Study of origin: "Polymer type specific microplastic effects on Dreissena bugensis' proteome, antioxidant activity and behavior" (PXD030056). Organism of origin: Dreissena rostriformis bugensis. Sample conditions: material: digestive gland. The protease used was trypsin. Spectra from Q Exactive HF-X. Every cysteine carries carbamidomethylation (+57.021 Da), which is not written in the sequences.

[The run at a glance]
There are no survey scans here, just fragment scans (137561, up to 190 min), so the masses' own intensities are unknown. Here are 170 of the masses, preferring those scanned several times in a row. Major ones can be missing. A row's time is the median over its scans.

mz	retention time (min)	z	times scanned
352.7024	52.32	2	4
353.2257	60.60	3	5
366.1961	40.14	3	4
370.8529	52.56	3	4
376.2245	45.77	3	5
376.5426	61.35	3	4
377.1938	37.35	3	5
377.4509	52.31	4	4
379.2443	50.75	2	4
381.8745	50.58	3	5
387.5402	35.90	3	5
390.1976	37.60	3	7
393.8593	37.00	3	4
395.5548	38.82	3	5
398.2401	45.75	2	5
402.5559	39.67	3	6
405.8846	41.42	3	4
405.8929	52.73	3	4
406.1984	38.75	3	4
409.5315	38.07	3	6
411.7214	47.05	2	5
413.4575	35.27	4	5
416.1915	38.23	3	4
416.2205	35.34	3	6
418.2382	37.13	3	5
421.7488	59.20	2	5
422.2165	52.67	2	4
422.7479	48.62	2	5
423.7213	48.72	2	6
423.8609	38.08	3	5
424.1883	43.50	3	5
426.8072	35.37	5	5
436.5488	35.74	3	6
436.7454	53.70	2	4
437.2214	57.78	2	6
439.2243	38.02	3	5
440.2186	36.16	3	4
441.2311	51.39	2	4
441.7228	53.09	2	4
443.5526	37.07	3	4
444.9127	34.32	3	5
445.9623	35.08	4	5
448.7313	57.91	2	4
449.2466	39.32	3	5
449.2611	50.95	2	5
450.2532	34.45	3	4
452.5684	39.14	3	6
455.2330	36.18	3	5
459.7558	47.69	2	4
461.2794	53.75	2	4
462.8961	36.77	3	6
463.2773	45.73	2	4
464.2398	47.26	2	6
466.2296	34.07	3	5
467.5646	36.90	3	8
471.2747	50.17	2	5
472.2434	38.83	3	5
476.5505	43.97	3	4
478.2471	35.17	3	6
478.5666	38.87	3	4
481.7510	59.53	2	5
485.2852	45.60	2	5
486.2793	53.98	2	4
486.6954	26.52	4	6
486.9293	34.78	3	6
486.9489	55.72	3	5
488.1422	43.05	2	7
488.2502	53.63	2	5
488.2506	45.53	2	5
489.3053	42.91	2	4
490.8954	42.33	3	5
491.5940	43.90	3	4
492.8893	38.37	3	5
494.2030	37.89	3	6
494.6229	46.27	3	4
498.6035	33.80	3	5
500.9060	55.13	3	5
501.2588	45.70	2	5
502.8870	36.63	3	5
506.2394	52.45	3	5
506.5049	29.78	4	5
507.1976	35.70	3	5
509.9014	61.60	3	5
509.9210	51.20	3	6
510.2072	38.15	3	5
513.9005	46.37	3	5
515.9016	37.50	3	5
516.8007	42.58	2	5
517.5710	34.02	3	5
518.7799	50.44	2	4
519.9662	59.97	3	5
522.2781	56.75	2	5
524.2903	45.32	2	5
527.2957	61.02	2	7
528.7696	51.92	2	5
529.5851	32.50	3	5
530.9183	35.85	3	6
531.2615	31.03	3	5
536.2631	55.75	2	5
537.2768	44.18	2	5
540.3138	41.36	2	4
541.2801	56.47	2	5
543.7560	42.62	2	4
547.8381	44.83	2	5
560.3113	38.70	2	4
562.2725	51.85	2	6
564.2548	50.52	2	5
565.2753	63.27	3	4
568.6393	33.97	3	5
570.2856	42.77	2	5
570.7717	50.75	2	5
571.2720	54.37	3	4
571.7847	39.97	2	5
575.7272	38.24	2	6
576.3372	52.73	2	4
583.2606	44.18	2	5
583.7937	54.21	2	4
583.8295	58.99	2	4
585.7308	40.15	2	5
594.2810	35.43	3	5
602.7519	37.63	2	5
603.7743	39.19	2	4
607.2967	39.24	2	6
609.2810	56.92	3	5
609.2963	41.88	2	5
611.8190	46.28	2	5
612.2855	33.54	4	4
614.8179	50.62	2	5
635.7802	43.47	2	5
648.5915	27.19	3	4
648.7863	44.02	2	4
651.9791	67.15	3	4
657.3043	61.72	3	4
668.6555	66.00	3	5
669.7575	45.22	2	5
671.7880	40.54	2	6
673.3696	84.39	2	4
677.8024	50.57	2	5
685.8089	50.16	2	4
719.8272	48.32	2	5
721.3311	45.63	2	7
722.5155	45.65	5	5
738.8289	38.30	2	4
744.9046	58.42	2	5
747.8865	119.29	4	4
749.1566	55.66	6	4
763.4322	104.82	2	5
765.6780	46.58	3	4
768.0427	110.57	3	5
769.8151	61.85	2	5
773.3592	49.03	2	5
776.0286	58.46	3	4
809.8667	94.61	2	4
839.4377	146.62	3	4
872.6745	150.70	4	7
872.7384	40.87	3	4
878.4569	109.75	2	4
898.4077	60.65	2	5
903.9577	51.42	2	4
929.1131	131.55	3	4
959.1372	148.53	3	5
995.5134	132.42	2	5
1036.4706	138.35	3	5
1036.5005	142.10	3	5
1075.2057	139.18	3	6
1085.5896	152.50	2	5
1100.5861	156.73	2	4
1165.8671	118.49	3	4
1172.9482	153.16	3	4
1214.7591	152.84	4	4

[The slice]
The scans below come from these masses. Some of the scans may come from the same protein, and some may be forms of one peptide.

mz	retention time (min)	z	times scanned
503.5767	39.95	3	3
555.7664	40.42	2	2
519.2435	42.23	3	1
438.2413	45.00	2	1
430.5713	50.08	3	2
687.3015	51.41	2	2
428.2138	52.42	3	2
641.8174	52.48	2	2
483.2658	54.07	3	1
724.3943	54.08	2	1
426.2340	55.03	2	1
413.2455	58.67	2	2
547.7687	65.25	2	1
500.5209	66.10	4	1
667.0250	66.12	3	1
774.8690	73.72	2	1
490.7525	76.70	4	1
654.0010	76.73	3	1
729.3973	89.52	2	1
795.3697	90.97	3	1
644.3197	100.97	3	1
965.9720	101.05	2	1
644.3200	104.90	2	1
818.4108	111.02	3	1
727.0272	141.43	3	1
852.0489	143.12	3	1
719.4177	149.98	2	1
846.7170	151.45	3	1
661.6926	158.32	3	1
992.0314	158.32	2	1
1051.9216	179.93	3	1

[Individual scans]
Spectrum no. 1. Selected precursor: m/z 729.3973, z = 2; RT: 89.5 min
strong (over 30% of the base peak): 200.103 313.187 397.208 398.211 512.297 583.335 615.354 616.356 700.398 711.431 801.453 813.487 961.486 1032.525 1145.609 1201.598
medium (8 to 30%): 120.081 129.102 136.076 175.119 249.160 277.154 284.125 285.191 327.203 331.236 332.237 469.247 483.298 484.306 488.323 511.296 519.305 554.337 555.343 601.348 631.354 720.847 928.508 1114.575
First choice: AGALLACGIVNSGVR
Certainty: firm, 99%
Not ruled out: n/a
Interpreted peaks: y1 175.119 | y6 631.354 | y8 801.453 | y9 961.486 | y10 1032.525 | y11 1145.609 | b3 200.103 | b4 313.187 | a4 285.191 | internal IVN 327.203

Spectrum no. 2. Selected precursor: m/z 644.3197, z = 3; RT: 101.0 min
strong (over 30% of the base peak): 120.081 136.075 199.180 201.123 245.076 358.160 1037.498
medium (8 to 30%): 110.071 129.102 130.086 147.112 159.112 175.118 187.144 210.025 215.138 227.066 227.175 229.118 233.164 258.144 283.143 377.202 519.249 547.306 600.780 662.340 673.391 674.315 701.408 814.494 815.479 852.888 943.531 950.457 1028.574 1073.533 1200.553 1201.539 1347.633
First choice: LIEDIFYSCKDGLTEK
Certainty: firm, 99%
Not ruled out: n/a
Interpreted peaks: y1 147.112 | y3 377.202 | y5 547.306 | y6 662.340 | y8 950.457 | y9 1037.498 | y9^2 519.249 | y10 1200.553 | y10^2 600.780 | y11 1347.633 | y11^2 674.315 | y14^2 852.888 | b2 227.175 | y1-H2O 129.102 | y1-NH3 130.086 | y2-H2O 258.144 | a2 199.180 | internal LT-CO 187.144 | internal DI-CO 201.123 | internal LT 215.138 | internal ED-H2O 227.066 | internal DI 229.118 | internal ED 245.076 | internal IED 358.160 | Imm-F 120.081 | Imm-Y 136.075

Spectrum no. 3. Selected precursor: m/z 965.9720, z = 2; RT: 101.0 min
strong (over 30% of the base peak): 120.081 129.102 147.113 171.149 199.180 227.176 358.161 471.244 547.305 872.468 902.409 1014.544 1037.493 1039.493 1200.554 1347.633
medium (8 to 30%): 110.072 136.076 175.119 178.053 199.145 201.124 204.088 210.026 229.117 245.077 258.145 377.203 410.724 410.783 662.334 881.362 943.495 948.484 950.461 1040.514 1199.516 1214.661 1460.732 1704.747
Same neutral mass as scan 2, at another charge and at about the same time. Recurring here: that scan's y1, y3, y5, y6, y8, y9, y10 and y11.
First choice: LIEDIFYSCKDGLTEK
Certainty: firm, 99%
Not ruled out: n/a
Interpreted peaks: y1 147.113 | y3 377.203 | y5 547.305 | y6 662.334 | y8 950.461 | y9 1037.493 | y10 1200.554 | y11 1347.633 | b2 227.176 | b4 471.244 | y1-H2O 129.102 | y2-H2O 258.145 | a2 199.180 | internal DI-CO 201.124 | internal DI 229.117 | internal ED 245.077 | internal IED 358.161 | Imm-F 120.081 | Imm-Y 136.076

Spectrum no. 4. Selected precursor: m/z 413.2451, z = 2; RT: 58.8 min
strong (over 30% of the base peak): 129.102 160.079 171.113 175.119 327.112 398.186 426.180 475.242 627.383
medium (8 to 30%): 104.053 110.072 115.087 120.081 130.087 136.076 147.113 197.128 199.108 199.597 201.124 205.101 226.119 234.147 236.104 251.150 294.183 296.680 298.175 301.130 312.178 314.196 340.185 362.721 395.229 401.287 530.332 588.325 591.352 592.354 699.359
First choice: TPPELLR
Certainty: firm, 98%
Not ruled out: n/a
Interpreted peaks: y1 175.119 | y3 401.287 | y4 530.332 | y5 627.383 | y5^2 314.196 | y6^2 362.721 | b2 199.108 | a2 171.113 | internal PEL 340.185

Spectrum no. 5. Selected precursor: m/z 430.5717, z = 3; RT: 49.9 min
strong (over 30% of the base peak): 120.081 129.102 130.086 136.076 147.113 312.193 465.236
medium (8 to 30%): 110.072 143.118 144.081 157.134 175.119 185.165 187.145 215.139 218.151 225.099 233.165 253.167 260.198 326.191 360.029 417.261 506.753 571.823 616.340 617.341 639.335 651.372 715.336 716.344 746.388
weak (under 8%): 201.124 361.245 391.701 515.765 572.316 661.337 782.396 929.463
First choice: FLRPHYDTLK
Certainty: firm, 99%
Not ruled out: n/a
Interpreted peaks: y1 147.113 | y2 260.198 | y3 361.245 | y5 639.335 | y9^2 571.823 | b3 417.261 | b5 651.372 | b5^2 326.191 | b7 929.463 | b7^2 465.236 | y1-H2O 129.102 | y1-NH3 130.086 | b8-H2O^2 506.753 | a2 233.165 | internal TL-CO 187.145 | internal TL 215.139 | Imm-H 110.072 | Imm-F 120.081 | Imm-Y 136.076

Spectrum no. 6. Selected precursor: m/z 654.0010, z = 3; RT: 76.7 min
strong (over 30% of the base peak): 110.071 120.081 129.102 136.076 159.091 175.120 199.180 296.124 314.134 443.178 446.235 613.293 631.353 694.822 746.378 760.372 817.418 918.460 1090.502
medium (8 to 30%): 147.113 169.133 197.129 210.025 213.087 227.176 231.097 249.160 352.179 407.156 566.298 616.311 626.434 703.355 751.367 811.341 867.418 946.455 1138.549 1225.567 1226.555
First choice: LLGSKEEIGSWGHEYVR
Certainty: good, 90%
Not ruled out: n/a
Interpreted peaks: y1 175.120 | y4 566.298 | y5 703.355 | y5^2 352.179 | y6 760.372 | y7 946.455 | y9 1090.502 | y15^2 867.418 | y16^3 616.311 | b2 227.176 | a2 199.180 | Imm-H 110.071 | Imm-Y 136.076 | Imm-W 159.091

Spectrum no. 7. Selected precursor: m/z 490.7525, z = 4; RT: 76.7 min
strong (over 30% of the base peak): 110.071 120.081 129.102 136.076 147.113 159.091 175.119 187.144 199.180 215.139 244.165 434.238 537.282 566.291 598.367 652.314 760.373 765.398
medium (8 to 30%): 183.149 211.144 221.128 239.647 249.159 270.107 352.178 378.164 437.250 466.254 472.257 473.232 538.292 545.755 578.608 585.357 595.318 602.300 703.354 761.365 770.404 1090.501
Same neutral mass as scan 6, in a different charge state and at about the same time. The peaks in common include scan 6's y1, y4, y5, y5^2, y6 and y9.
First choice: LLGSKEEIGSWGHEYVR
Certainty: firm, 99%
Not ruled out: n/a
Interpreted peaks: y1 175.119 | y3 437.250 | y4 566.291 | y5 703.354 | y5^2 352.178 | y6 760.373 | y9 1090.501 | y9^2 545.755 | y10^2 602.300 | y15^3 578.608 | a2 199.180 | Imm-H 110.071 | Imm-Y 136.076 | Imm-W 159.091

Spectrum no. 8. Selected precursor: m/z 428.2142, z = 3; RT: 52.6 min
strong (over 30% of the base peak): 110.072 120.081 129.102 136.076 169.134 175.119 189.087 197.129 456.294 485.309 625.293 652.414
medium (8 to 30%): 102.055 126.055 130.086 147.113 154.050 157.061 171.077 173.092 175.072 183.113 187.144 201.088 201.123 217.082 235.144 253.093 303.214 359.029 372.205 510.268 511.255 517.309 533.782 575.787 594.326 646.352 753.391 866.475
First choice: SEAELKDTFSR
Certainty: firm, 99%
Not ruled out: n/a
Interpreted peaks: y1 175.119 | y4 510.268 | y5 625.293 | y6 753.391 | y7 866.475 | y9^2 533.782 | b2 217.082 | a2 189.087 | Imm-E 102.055 | Imm-F 120.081

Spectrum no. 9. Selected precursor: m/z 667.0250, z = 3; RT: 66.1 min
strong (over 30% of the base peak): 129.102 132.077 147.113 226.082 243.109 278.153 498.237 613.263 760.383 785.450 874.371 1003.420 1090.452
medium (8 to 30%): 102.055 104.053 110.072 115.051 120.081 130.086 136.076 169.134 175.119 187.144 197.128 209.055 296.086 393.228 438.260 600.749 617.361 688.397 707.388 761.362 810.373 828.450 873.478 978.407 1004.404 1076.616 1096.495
First choice: LTESNHQLYKPALESLR
Certainty: good, 90%
Not ruled out: n/a
Interpreted peaks: y1 175.119 | y5 617.361 | y6 688.397 | y7 785.450 | y7^2 393.228 | y9 1076.616 | y14^2 828.450 | b7 810.373 | b2-H2O 197.128 | a2 187.144 | Imm-E 102.055 | Imm-H 110.072 | Imm-Y 136.076

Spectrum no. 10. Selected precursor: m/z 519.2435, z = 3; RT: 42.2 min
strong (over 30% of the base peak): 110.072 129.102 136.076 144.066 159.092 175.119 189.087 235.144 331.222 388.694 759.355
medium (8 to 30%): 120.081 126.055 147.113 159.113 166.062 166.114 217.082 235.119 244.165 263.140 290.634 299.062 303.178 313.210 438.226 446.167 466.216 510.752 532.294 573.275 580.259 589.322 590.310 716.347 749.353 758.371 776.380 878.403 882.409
First choice: no reliable match

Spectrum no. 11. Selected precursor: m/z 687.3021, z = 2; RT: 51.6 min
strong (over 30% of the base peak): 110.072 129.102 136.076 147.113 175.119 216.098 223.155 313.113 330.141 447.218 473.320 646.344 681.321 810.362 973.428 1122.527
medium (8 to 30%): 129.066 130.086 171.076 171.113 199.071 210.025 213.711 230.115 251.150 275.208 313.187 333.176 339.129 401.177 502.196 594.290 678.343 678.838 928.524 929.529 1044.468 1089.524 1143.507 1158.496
First choice: TNNAYESFNGEK
Certainty: firm, 99%
Not ruled out: n/a
Interpreted peaks: y1 147.113 | y3 333.176 | y4 447.218 | y5 594.290 | y6 681.321 | y7 810.362 | y8 973.428 | y9 1044.468 | y10 1158.496 | b2 216.098 | b3 330.141 | b4 401.177 | y1-H2O 129.102 | y1-NH3 130.086 | b2-NH3 199.071 | b3-NH3 313.113 | Imm-Y 136.076

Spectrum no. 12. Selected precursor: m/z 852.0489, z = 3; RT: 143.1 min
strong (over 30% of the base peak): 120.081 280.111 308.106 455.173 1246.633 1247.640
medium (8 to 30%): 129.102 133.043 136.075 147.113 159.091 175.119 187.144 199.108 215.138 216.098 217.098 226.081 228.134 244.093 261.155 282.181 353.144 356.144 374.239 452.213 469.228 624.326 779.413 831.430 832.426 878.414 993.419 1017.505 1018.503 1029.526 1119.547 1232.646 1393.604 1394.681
First choice: NECDPALALLSDYVM(ox)HTSNTMR
Certainty: tentative, 45%
Not ruled out: NECDPALALLSDYVMHTSNTM(ox)R [speculative, 15%]; something else [tentative, 40%]
Too few site-determining ions to place the modification firmly.
Interpreted peaks (first sequence): y1 175.119 | y8 993.419 | y18^2 1018.503 | b2 244.093 | b2-H2O 226.081 | a2 216.098 | Imm-C(cam) 133.043 | Imm-Y 136.075

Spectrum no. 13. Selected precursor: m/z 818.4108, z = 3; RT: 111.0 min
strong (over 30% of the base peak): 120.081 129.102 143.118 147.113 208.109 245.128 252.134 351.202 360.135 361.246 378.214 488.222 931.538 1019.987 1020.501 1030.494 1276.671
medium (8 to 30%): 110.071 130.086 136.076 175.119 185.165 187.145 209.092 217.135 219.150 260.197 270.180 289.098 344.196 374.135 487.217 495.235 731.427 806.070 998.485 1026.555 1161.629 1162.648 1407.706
First choice: not identified

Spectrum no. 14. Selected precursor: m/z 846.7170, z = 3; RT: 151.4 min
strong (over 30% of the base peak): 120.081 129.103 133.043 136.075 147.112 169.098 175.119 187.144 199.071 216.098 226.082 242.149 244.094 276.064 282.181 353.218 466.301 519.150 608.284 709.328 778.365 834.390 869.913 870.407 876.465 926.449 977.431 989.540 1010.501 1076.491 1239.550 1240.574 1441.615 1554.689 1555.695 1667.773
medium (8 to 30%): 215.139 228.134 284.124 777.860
First choice: NECDPALALLSDYVMHTSNTMR
Certainty: firm, 99%
Not ruled out: n/a
Interpreted peaks: y1 175.119 | y5 608.284 | y6 709.328 | y8 977.431 | y9 1076.491 | y10 1239.550 | y12 1441.615 | y13 1554.689 | y13^2 777.860 | y14 1667.773 | y14^2 834.390 | y15^2 869.913 | y16^2 926.449 | y18^2 1010.501 | b2 244.094 | b4 519.150 | b2-H2O 226.082 | a2 216.098 | internal PA 169.098 | internal CD 276.064 | internal PAL 282.181 | internal DPA 284.124 | internal PALA 353.218 | internal PALAL 466.301 | Imm-C(cam) 133.043 | Imm-Y 136.075 | y13^2 13C 778.365 | y15^2 13C 870.407 | y13 13C 1555.695

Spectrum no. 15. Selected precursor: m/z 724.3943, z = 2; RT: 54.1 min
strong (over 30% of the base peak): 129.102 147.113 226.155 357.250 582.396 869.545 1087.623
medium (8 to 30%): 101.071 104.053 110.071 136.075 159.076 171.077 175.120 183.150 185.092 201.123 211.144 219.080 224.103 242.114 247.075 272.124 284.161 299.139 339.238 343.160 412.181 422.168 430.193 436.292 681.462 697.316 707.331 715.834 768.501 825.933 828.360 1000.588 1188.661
First choice: ASTTSMTSVPKPLK
Certainty: firm, 99%
Not ruled out: n/a
Interpreted peaks: y1 147.113 | y3 357.250 | y5 582.396 | y6 681.462 | y7 768.501 | y8 869.545 | y9 1000.588 | y10 1087.623 | y11 1188.661 | b2 159.076 | y1-H2O 129.102 | y3-H2O 339.238 | b3-H2O 242.114 | b4-H2O 343.160 | b5-H2O 430.193 | internal PL-CO 183.150 | internal PL 211.144 | internal SM 219.080 | internal PK 226.155 | internal SVP 284.161 | internal PKPL 436.292 | Imm-M 104.053

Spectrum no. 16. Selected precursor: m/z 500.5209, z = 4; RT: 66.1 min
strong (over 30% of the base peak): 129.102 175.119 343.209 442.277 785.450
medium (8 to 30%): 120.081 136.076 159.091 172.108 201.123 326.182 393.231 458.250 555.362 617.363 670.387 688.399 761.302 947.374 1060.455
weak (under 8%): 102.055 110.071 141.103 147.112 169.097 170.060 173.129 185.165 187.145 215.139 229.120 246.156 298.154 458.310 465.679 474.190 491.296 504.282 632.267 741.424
Same neutral mass as scan 9, in a different charge state and at about the same time. Recurring here: that scan's y1, y5, y6, y7 and y7^2.
First choice: LTESNHQLYKPALESLR
Certainty: good, 90%
Not ruled out: n/a
Interpreted peaks: y1 175.119 | y4 504.282 | y5 617.363 | y6 688.399 | y7 785.450 | y7^2 393.231 | b2 215.139 | y6-H2O 670.387 | a2 187.145 | Imm-E 102.055 | Imm-H 110.071 | Imm-Y 136.076
Further peaks fit a co-eluting peptide: WKDSDEADLVPAR/3 at m/z 501.25, with y2 246.156 | y3 343.209 | y4 442.277 | y5 555.362 | b5 632.267 | y7 741.424 | b8 947.374 | b9 1060.455

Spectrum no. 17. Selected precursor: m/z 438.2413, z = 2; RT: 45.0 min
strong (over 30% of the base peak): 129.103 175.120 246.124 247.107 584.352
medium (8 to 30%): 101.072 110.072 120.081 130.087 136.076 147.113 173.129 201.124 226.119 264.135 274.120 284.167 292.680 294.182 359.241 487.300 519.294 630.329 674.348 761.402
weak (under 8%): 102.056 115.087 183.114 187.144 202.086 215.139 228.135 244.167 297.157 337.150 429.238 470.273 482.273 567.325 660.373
First choice: QYPQALR
Certainty: good, 85%
Not ruled out: something else [speculative, 15%]
Interpreted peaks: y1 175.120 | y3 359.241 | y4 487.300 | y5 584.352 | y5^2 292.680 | y4-NH3 470.273 | y5-NH3 567.325 | y5-NH3^2 284.167 | b2-H2O 274.120 | a1 101.072 | a2 264.135 | precursor-H2O^2 429.238 | internal PQ 226.119 | internal PQA 297.157 | Imm-Y 136.076

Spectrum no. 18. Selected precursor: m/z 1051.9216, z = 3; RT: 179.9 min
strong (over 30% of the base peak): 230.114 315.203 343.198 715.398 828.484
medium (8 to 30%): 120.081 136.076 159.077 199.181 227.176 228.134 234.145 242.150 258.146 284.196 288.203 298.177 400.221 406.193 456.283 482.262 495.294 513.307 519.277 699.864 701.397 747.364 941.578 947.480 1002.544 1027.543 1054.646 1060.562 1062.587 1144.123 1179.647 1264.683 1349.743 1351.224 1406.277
First choice: TGAIIGLGLAYAGSNREDVLQLILPVLGDSK
Certainty: firm, 99%
Not ruled out: n/a
Interpreted peaks: y2 234.145 | y4 406.193 | y5 519.277 | y7 715.398 | y8 828.484 | y9 941.578 | y10 1054.646 | y20^2 1062.587 | y21^2 1144.123 | y22^2 1179.647 | y24^2 1264.683 | y26^2 1349.743 | y27^2 1406.277 | b2 159.077 | b3 230.114 | b4 343.198 | b5 456.283 | b6 513.307 | b6-H2O 495.294 | a4 315.203 | internal II-CO 199.181 | internal II 227.176 | internal GLG 228.134 | internal LQ 242.150 | internal IIG 284.196 | internal PVLGD 482.262 | Imm-Y 136.076

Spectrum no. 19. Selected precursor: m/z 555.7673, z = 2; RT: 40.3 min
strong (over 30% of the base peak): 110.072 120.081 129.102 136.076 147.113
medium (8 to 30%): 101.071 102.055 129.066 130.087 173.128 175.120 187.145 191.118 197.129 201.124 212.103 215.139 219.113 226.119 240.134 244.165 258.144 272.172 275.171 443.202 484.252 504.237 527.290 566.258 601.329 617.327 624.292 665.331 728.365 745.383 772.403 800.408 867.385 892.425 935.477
First choice: FAM(ox)QLNDQK
Certainty: firm, 99%
Not ruled out: n/a
Interpreted peaks: y1 147.113 | y2 275.171 | y4 504.237 | y5 617.327 | y6 745.383 | y7 892.425 | b2 219.113 | y1-H2O 129.102 | y1-NH3 130.087 | y2-NH3 258.144 | y6-NH3 728.365 | a2 191.118 | Imm-Q 101.071 | Imm-F 120.081

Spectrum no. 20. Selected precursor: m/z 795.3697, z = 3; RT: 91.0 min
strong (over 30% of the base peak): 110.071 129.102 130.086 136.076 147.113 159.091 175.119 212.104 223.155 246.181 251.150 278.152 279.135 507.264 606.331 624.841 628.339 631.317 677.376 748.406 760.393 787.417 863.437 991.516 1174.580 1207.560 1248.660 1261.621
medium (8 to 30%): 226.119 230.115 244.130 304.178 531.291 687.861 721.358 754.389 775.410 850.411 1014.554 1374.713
First choice: HLAGQVAADWQDLEEKDAEMK
Certainty: good, 90%
Not ruled out: n/a
Interpreted peaks: y1 147.113 | y2 278.152 | y6 721.358 | y7 850.411 | y10 1207.560 | b2 251.150 | b5 507.264 | b6 606.331 | b7 677.376 | b8 748.406 | b9 863.437 | y1-H2O 129.102 | y1-NH3 130.086 | b3-H2O 304.178 | a2 223.155 | internal KD 244.130 | Imm-H 110.071 | Imm-W 159.091

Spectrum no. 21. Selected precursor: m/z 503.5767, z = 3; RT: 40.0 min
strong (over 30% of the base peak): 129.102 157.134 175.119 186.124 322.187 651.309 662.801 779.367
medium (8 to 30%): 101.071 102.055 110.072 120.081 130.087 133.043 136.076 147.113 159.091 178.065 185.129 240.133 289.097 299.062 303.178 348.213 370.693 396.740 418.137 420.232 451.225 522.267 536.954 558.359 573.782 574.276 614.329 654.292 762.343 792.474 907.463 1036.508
First choice: no reliable match

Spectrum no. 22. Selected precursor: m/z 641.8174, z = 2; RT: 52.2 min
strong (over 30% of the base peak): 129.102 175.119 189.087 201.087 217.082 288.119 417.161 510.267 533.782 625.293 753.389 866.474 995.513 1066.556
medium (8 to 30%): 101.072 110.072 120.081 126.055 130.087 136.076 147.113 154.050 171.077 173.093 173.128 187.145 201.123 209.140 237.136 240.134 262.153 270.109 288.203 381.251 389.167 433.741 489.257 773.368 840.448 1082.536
Same neutral mass as scan 8, in a different charge state and at about the same time. Recurring here: scan 8's b2, y1, y4, y5, y6, y7 and y9^2.
First choice: SEAELKDTFSR
Certainty: firm, 99%
Not ruled out: n/a
Interpreted peaks: y1 175.119 | y2 262.153 | y4 510.267 | y5 625.293 | y6 753.389 | y7 866.474 | y7^2 433.741 | y8 995.513 | y9 1066.556 | y9^2 533.782 | b2 217.082 | b3 288.119 | b4 417.161 | b7 773.368 | y8-H2O^2 489.257 | b3-H2O 270.109 | a2 189.087 | a4 389.167 | internal EA-CO 173.093 | internal EA 201.087 | Imm-F 120.081

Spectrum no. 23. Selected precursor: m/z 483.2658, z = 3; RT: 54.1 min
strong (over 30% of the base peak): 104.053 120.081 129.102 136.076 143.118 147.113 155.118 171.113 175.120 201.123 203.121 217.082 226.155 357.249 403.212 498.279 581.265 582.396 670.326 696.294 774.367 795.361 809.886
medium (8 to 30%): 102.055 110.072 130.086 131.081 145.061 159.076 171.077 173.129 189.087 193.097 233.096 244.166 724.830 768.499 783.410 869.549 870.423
The same neutral mass as scan 15, in a different charge state and at about the same time. Shared peaks include scan 15's b2, y1, y3, y5, y7 and y8.
First choice: ASTTSMTSVPKPLK
Certainty: good, 90%
Not ruled out: n/a
Interpreted peaks: y1 147.113 | y3 357.249 | y5 582.396 | y7 768.499 | y8 869.549 | b2 159.076 | y1-H2O 129.102 | y1-NH3 130.086 | a2 131.081 | Imm-M 104.053

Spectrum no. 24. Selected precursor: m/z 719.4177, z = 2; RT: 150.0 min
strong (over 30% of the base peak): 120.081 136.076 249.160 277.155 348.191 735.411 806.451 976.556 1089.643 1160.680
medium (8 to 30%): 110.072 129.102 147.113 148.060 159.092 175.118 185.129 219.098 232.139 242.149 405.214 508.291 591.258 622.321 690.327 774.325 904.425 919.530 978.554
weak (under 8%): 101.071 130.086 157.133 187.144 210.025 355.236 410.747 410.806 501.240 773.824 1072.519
First choice: YLALGLALNYLGR picked at isotope +1
Certainty: firm, 99%
Not ruled out: n/a
Interpreted peaks: y1 175.118 | y2 232.139 | y4 508.291 | y5 622.321 | y6 735.411 | y7 806.451 | y8 919.530 | y9 976.556 | y10 1089.643 | y11 1160.680 | b2 277.155 | b3 348.191 | a2 249.160 | internal LA-CO 157.133 | internal LA 185.129 | internal ALG 242.149 | internal LALG 355.236 | Imm-Y 136.076

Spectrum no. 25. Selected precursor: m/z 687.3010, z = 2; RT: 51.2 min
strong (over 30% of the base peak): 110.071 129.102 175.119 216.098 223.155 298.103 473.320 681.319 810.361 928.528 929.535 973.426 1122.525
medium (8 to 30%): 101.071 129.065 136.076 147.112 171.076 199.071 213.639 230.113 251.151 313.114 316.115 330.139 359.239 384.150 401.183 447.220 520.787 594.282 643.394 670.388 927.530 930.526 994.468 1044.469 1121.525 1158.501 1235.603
The same precursor as scan 11 and at about the same time. The peaks in common include scan 11's y1, y4, y5, y6, y7, y8, y9 and y10.
First choice: TNNAYESFNGEK
Certainty: firm, 99%
Not ruled out: n/a
Interpreted peaks: y1 147.112 | y4 447.220 | y5 594.282 | y6 681.319 | y7 810.361 | y8 973.426 | y9 1044.469 | y10 1158.501 | b2 216.098 | b3 330.139 | b4 401.183 | y1-H2O 129.102 | b2-NH3 199.071 | b3-NH3 313.114 | b4-NH3 384.150 | Imm-Y 136.076

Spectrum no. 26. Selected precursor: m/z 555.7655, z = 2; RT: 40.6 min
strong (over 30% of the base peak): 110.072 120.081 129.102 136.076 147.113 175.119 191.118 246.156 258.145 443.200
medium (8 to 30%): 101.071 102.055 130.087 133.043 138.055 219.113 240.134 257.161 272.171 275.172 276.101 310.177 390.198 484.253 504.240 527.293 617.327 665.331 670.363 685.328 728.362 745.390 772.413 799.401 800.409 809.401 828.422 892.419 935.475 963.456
The same precursor as scan 19 and at about the same time. Shared peaks include that scan's b2, y1, y2, y4, y5, y6 and y7.
First choice: FAM(ox)QLNDQK
Certainty: firm, 99%
Not ruled out: n/a
Interpreted peaks: y1 147.113 | y2 275.172 | y3 390.198 | y4 504.240 | y5 617.327 | y6 745.390 | y7 892.419 | y8 963.456 | b2 219.113 | y1-H2O 129.102 | y1-NH3 130.087 | y2-H2O 257.161 | y2-NH3 258.145 | y6-NH3 728.362 | y7-CH4SO 828.422 | a2 191.118 | Imm-Q 101.071 | Imm-F 120.081

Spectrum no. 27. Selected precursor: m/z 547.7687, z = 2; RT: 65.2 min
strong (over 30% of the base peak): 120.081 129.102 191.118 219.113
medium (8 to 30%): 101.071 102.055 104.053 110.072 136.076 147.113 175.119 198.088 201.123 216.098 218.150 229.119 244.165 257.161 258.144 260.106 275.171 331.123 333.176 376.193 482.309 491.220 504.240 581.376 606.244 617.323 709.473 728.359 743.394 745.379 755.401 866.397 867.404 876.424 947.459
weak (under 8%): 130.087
Compared with scan 26, the neutral mass is about 15.99 Da lighter. Shared peaks include scan 26's b2, y1, y2, y4, y5 and y6. Moved by the same mass: that scan's y7 to 876.424, y8 to 947.459.
First choice: FAMQLNDQK
Certainty: firm, 99%
Not ruled out: n/a
Interpreted peaks: y1 147.113 | y2 275.171 | y4 504.240 | y5 617.323 | y6 745.379 | y7 876.424 | y8 947.459 | b2 219.113 | y1-H2O 129.102 | y1-NH3 130.087 | y2-H2O 257.161 | y2-NH3 258.144 | y6-NH3 728.359 | a2 191.118 | internal MQ 260.106 | Imm-Q 101.071 | Imm-M 104.053 | Imm-F 120.081

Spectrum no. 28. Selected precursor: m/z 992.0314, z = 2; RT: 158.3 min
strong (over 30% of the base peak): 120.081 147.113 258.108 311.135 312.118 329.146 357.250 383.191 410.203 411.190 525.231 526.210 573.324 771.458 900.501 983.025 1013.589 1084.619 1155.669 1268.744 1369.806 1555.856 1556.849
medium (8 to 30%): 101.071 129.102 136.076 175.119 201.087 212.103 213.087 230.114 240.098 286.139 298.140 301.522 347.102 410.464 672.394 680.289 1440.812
First choice: QEAVDATLAALEVVSEPLK
Certainty: firm, 99%
Not ruled out: n/a
Interpreted peaks: y1 147.113 | y3 357.250 | y5 573.324 | y6 672.394 | y7 771.458 | y8 900.501 | y9 1013.589 | y10 1084.619 | y11 1155.669 | y12 1268.744 | y13 1369.806 | y15 1555.856 | b2 258.108 | b3 329.146 | y1-H2O 129.102 | b2-H2O 240.098 | b3-H2O 311.135 | b3-NH3 312.118 | b4-H2O 410.203 | b4-NH3 411.190 | b5-H2O 525.231 | b5-NH3 526.210 | a1 101.071 | a2 230.114 | precursor-H2O^2 983.025 | internal EA 201.087 | internal AVD 286.139 | y15 13C 1556.849

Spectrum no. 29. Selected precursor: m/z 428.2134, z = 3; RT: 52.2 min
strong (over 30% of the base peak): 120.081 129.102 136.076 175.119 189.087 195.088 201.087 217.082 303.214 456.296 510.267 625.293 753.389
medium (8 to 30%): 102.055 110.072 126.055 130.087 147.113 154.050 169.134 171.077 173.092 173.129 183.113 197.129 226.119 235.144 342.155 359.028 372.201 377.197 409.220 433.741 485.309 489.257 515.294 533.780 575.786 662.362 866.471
The same neutral mass as scan 22, at another charge and at about the same time. Shared peaks include scan 22's b2, y1, y4, y5, y6, y7, y7^2 and y9^2.
First choice: SEAELKDTFSR
Certainty: firm, 99%
Not ruled out: n/a
Interpreted peaks: y1 175.119 | y3 409.220 | y4 510.267 | y5 625.293 | y6 753.389 | y6^2 377.197 | y7 866.471 | y7^2 433.741 | y9^2 533.780 | b2 217.082 | y8-H2O^2 489.257 | a2 189.087 | Imm-E 102.055 | Imm-F 120.081

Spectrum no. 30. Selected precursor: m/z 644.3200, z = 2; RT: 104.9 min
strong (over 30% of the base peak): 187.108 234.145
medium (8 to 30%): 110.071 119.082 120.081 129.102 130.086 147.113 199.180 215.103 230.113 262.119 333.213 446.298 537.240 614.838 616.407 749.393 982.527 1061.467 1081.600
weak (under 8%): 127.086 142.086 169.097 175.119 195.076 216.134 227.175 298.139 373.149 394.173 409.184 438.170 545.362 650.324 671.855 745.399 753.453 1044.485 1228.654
First choice: LIEDIFYSCK
Certainty: good, 90%
Not ruled out: n/a
Interpreted peaks: y1 147.113 | y3 394.173 | y8 1061.467 | b2 227.175 | y1-H2O 129.102 | y1-NH3 130.086 | a2 199.180 | Imm-F 120.081
Further peaks fit a co-eluting peptide: DVTQFNFVDNHAVLVSK/3 at m/z 645.00, with b2 215.103 | y2 234.145 | y3 333.213 | y4 446.298 | y5 545.362 | y6 616.407 | y9 982.527 | y10 1081.600

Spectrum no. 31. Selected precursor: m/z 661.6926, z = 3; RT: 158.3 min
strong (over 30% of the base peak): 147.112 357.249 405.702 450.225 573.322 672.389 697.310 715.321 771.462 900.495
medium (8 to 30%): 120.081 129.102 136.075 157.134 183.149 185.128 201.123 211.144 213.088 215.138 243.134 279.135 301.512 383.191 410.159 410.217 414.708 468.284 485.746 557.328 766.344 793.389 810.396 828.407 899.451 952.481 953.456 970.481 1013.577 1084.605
Same neutral mass as scan 28, in a different charge state and at about the same time. The peaks in common include scan 28's y1, y3, y5, y6, y7, y8, y9 and y10.
First choice: QEAVDATLAALEVVSEPLK
Certainty: firm, 99%
Not ruled out: n/a
Interpreted peaks: y1 147.112 | y3 357.249 | y5 573.322 | y6 672.389 | y7 771.462 | y8 900.495 | y9 1013.577 | y10 1084.605 | b7 715.321 | b8 828.407 | b9 899.451 | b10 970.481 | y1-H2O 129.102 | y4-H2O 468.284 | b7-H2O 697.310 | b8-H2O 810.396 | b10-H2O 952.481 | b10-NH3 953.456 | internal LA-CO 157.134 | internal PL-CO 183.149 | internal LA 185.128 | internal PL 211.144 | internal TL 215.138 | internal LE 243.134

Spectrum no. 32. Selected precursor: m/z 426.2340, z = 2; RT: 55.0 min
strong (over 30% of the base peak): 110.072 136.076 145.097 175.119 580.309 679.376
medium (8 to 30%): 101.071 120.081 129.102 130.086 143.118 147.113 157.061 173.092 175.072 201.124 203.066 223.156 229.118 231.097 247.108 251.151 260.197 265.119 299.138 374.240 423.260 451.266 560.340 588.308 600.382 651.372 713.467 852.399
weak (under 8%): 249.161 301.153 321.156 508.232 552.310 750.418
First choice: TAVELYR
Certainty: good, 90%
Not ruled out: n/a
Interpreted peaks: y1 175.119 | y3 451.266 | y4 580.309 | y5 679.376 | y6 750.418 | b2 173.092 | y2-NH3 321.156 | a2 145.097 | internal VE-CO 201.124 | internal VE 229.118 | Imm-Y 136.076

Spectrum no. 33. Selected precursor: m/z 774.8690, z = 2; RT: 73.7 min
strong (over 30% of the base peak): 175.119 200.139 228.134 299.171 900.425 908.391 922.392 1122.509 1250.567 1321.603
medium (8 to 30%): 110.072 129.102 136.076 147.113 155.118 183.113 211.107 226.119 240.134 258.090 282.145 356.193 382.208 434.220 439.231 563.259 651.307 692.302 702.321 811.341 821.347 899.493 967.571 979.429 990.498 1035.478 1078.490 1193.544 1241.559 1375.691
First choice: NLAGASLTEEEMQR
Certainty: firm, 99%
Not ruled out: n/a
Interpreted peaks: y1 175.119 | y3 434.220 | y4 563.259 | y5 692.302 | y6 821.347 | y7 922.392 | y8 1035.478 | y9 1122.509 | y10 1193.544 | y11 1250.567 | y12 1321.603 | b2 228.134 | b3 299.171 | b4 356.193 | b2-NH3 211.107 | b3-NH3 282.145 | a2 200.139

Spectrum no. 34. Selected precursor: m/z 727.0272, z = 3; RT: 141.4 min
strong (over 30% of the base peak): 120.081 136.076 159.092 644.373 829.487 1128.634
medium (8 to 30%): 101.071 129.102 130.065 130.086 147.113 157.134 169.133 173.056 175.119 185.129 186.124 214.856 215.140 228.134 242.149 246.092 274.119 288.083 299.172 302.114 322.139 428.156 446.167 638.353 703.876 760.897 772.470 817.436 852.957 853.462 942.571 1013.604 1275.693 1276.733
First choice: GDDWALNMFDAIGKPTTGIR picked at isotope +1
Certainty: firm, 99%
Not ruled out: n/a
Interpreted peaks: y1 175.119 | y6 644.373 | y7 772.470 | y8 829.487 | y9 942.571 | y10 1013.604 | y11 1128.634 | y12 1275.693 | y12^2 638.353 | y13^2 703.876 | y14^2 760.897 | y15^2 817.436 | y16^2 852.957 | b2 173.056 | b3 288.083 | internal AL-CO 157.134 | internal AL 185.129 | internal GK 186.124 | internal LN 228.134 | internal AIG 242.149 | internal NM 246.092 | internal DW-CO 274.119 | internal ALN 299.172 | internal DW 302.114 | Imm-F 120.081 | Imm-W 159.092 | y16^2 13C 853.462

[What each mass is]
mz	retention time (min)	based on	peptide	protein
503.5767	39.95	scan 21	not assigned	-
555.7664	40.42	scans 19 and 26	FAM(ox)QLNDQK	RPN1 N-terminal domain-containing protein (A0A9D4S0V8)
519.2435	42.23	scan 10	not assigned	-
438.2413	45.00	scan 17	QYPQALR	RPN1 N-terminal domain-containing protein (A0A9D4S0V8)
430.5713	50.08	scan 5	FLRPHYDTLK	RPN1 N-terminal domain-containing protein (A0A9D4S0V8)
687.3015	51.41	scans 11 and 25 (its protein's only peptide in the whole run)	TNNAYESFNGEK	Nose resistant-to-fluoxetine protein N-terminal domain-containing protein (A0A9D4JXW9) (rests on one peptide)
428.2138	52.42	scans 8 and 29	SEAELKDTFSR	RPN1 N-terminal domain-containing protein (A0A9D4S0V8)
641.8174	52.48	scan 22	SEAELKDTFSR	RPN1 N-terminal domain-containing protein (A0A9D4S0V8)
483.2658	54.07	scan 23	ASTTSMTSVPKPLK	RPN1 N-terminal domain-containing protein (A0A9D4S0V8)
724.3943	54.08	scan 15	ASTTSMTSVPKPLK	RPN1 N-terminal domain-containing protein (A0A9D4S0V8)
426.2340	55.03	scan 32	TAVELYR	RPN1 N-terminal domain-containing protein (A0A9D4S0V8)
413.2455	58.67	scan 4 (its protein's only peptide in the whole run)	TPPELLR	Polypeptide N-acetylgalactosaminyltransferase (A0A9D4BW62) (rests on one peptide)
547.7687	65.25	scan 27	FAMQLNDQK	RPN1 N-terminal domain-containing protein (A0A9D4S0V8)
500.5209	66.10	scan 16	LTESNHQLYKPALESLR	RPN1 N-terminal domain-containing protein (A0A9D4S0V8)
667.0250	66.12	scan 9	LTESNHQLYKPALESLR	RPN1 N-terminal domain-containing protein (A0A9D4S0V8)
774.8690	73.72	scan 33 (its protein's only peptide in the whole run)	NLAGASLTEEEMQR	Uncharacterized protein (A0A9D4N446) (rests on one peptide)
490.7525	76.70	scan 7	LLGSKEEIGSWGHEYVR	RPN1 N-terminal domain-containing protein (A0A9D4S0V8)
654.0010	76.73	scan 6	LLGSKEEIGSWGHEYVR	RPN1 N-terminal domain-containing protein (A0A9D4S0V8)
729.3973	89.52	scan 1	AGALLACGIVNSGVR	RPN1 N-terminal domain-containing protein (A0A9D4S0V8)
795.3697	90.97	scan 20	HLAGQVAADWQDLEEKDAEMK	RPN1 N-terminal domain-containing protein (A0A9D4S0V8)
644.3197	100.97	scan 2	LIEDIFYSCKDGLTEK	RPN1 N-terminal domain-containing protein (A0A9D4S0V8)
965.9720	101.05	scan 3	LIEDIFYSCKDGLTEK	RPN1 N-terminal domain-containing protein (A0A9D4S0V8)
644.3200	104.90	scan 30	LIEDIFYSCK	RPN1 N-terminal domain-containing protein (A0A9D4S0V8)
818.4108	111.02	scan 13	not assigned	-
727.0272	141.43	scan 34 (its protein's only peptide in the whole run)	GDDWALNMFDAIGKPTTGIR picked at isotope +1	Nose resistant-to-fluoxetine protein N-terminal domain-containing protein (A0A9D4JXW9) (rests on one peptide)
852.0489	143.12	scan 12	NECDPALALLSDYVM(ox)HTSNTMR (only a guess)	RPN1 N-terminal domain-containing protein (A0A9D4S0V8), if the peptide is right
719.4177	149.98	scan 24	YLALGLALNYLGR picked at isotope +1	RPN1 N-terminal domain-containing protein (A0A9D4S0V8)
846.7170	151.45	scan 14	NECDPALALLSDYVMHTSNTMR	RPN1 N-terminal domain-containing protein (A0A9D4S0V8)
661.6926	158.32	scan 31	QEAVDATLAALEVVSEPLK	RPN1 N-terminal domain-containing protein (A0A9D4S0V8)
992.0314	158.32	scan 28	QEAVDATLAALEVVSEPLK	RPN1 N-terminal domain-containing protein (A0A9D4S0V8)
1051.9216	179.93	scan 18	TGAIIGLGLAYAGSNREDVLQLILPVLGDSK	RPN1 N-terminal domain-containing protein (A0A9D4S0V8)

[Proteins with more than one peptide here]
- Scans 1, 2, 3, 5, 6, 7, 8, 9, 14, 15, 16, 17, 18, 19, 20, 22, 23, 24, 26, 27, 28, 29, 30, 31 and 32: 16 peptides of RPN1 N-terminal domain-containing protein (DPMN_010339, A0A9D4S0V8, Dreissena polymorpha). These scans cover residues 45-61, 66-89, 126-163, 233-239, 243-274, 424-491 and 528-570 of its 665 residues. Scan 12 may belong here too.
- Scans 11, 25 and 34: 2 peptides of Nose resistant-to-fluoxetine protein N-terminal domain-containing protein (DPMN_129003, A0A9D4JXW9, Dreissena polymorpha). These scans cover residues 304-323 and 491-502 of its 1014 residues.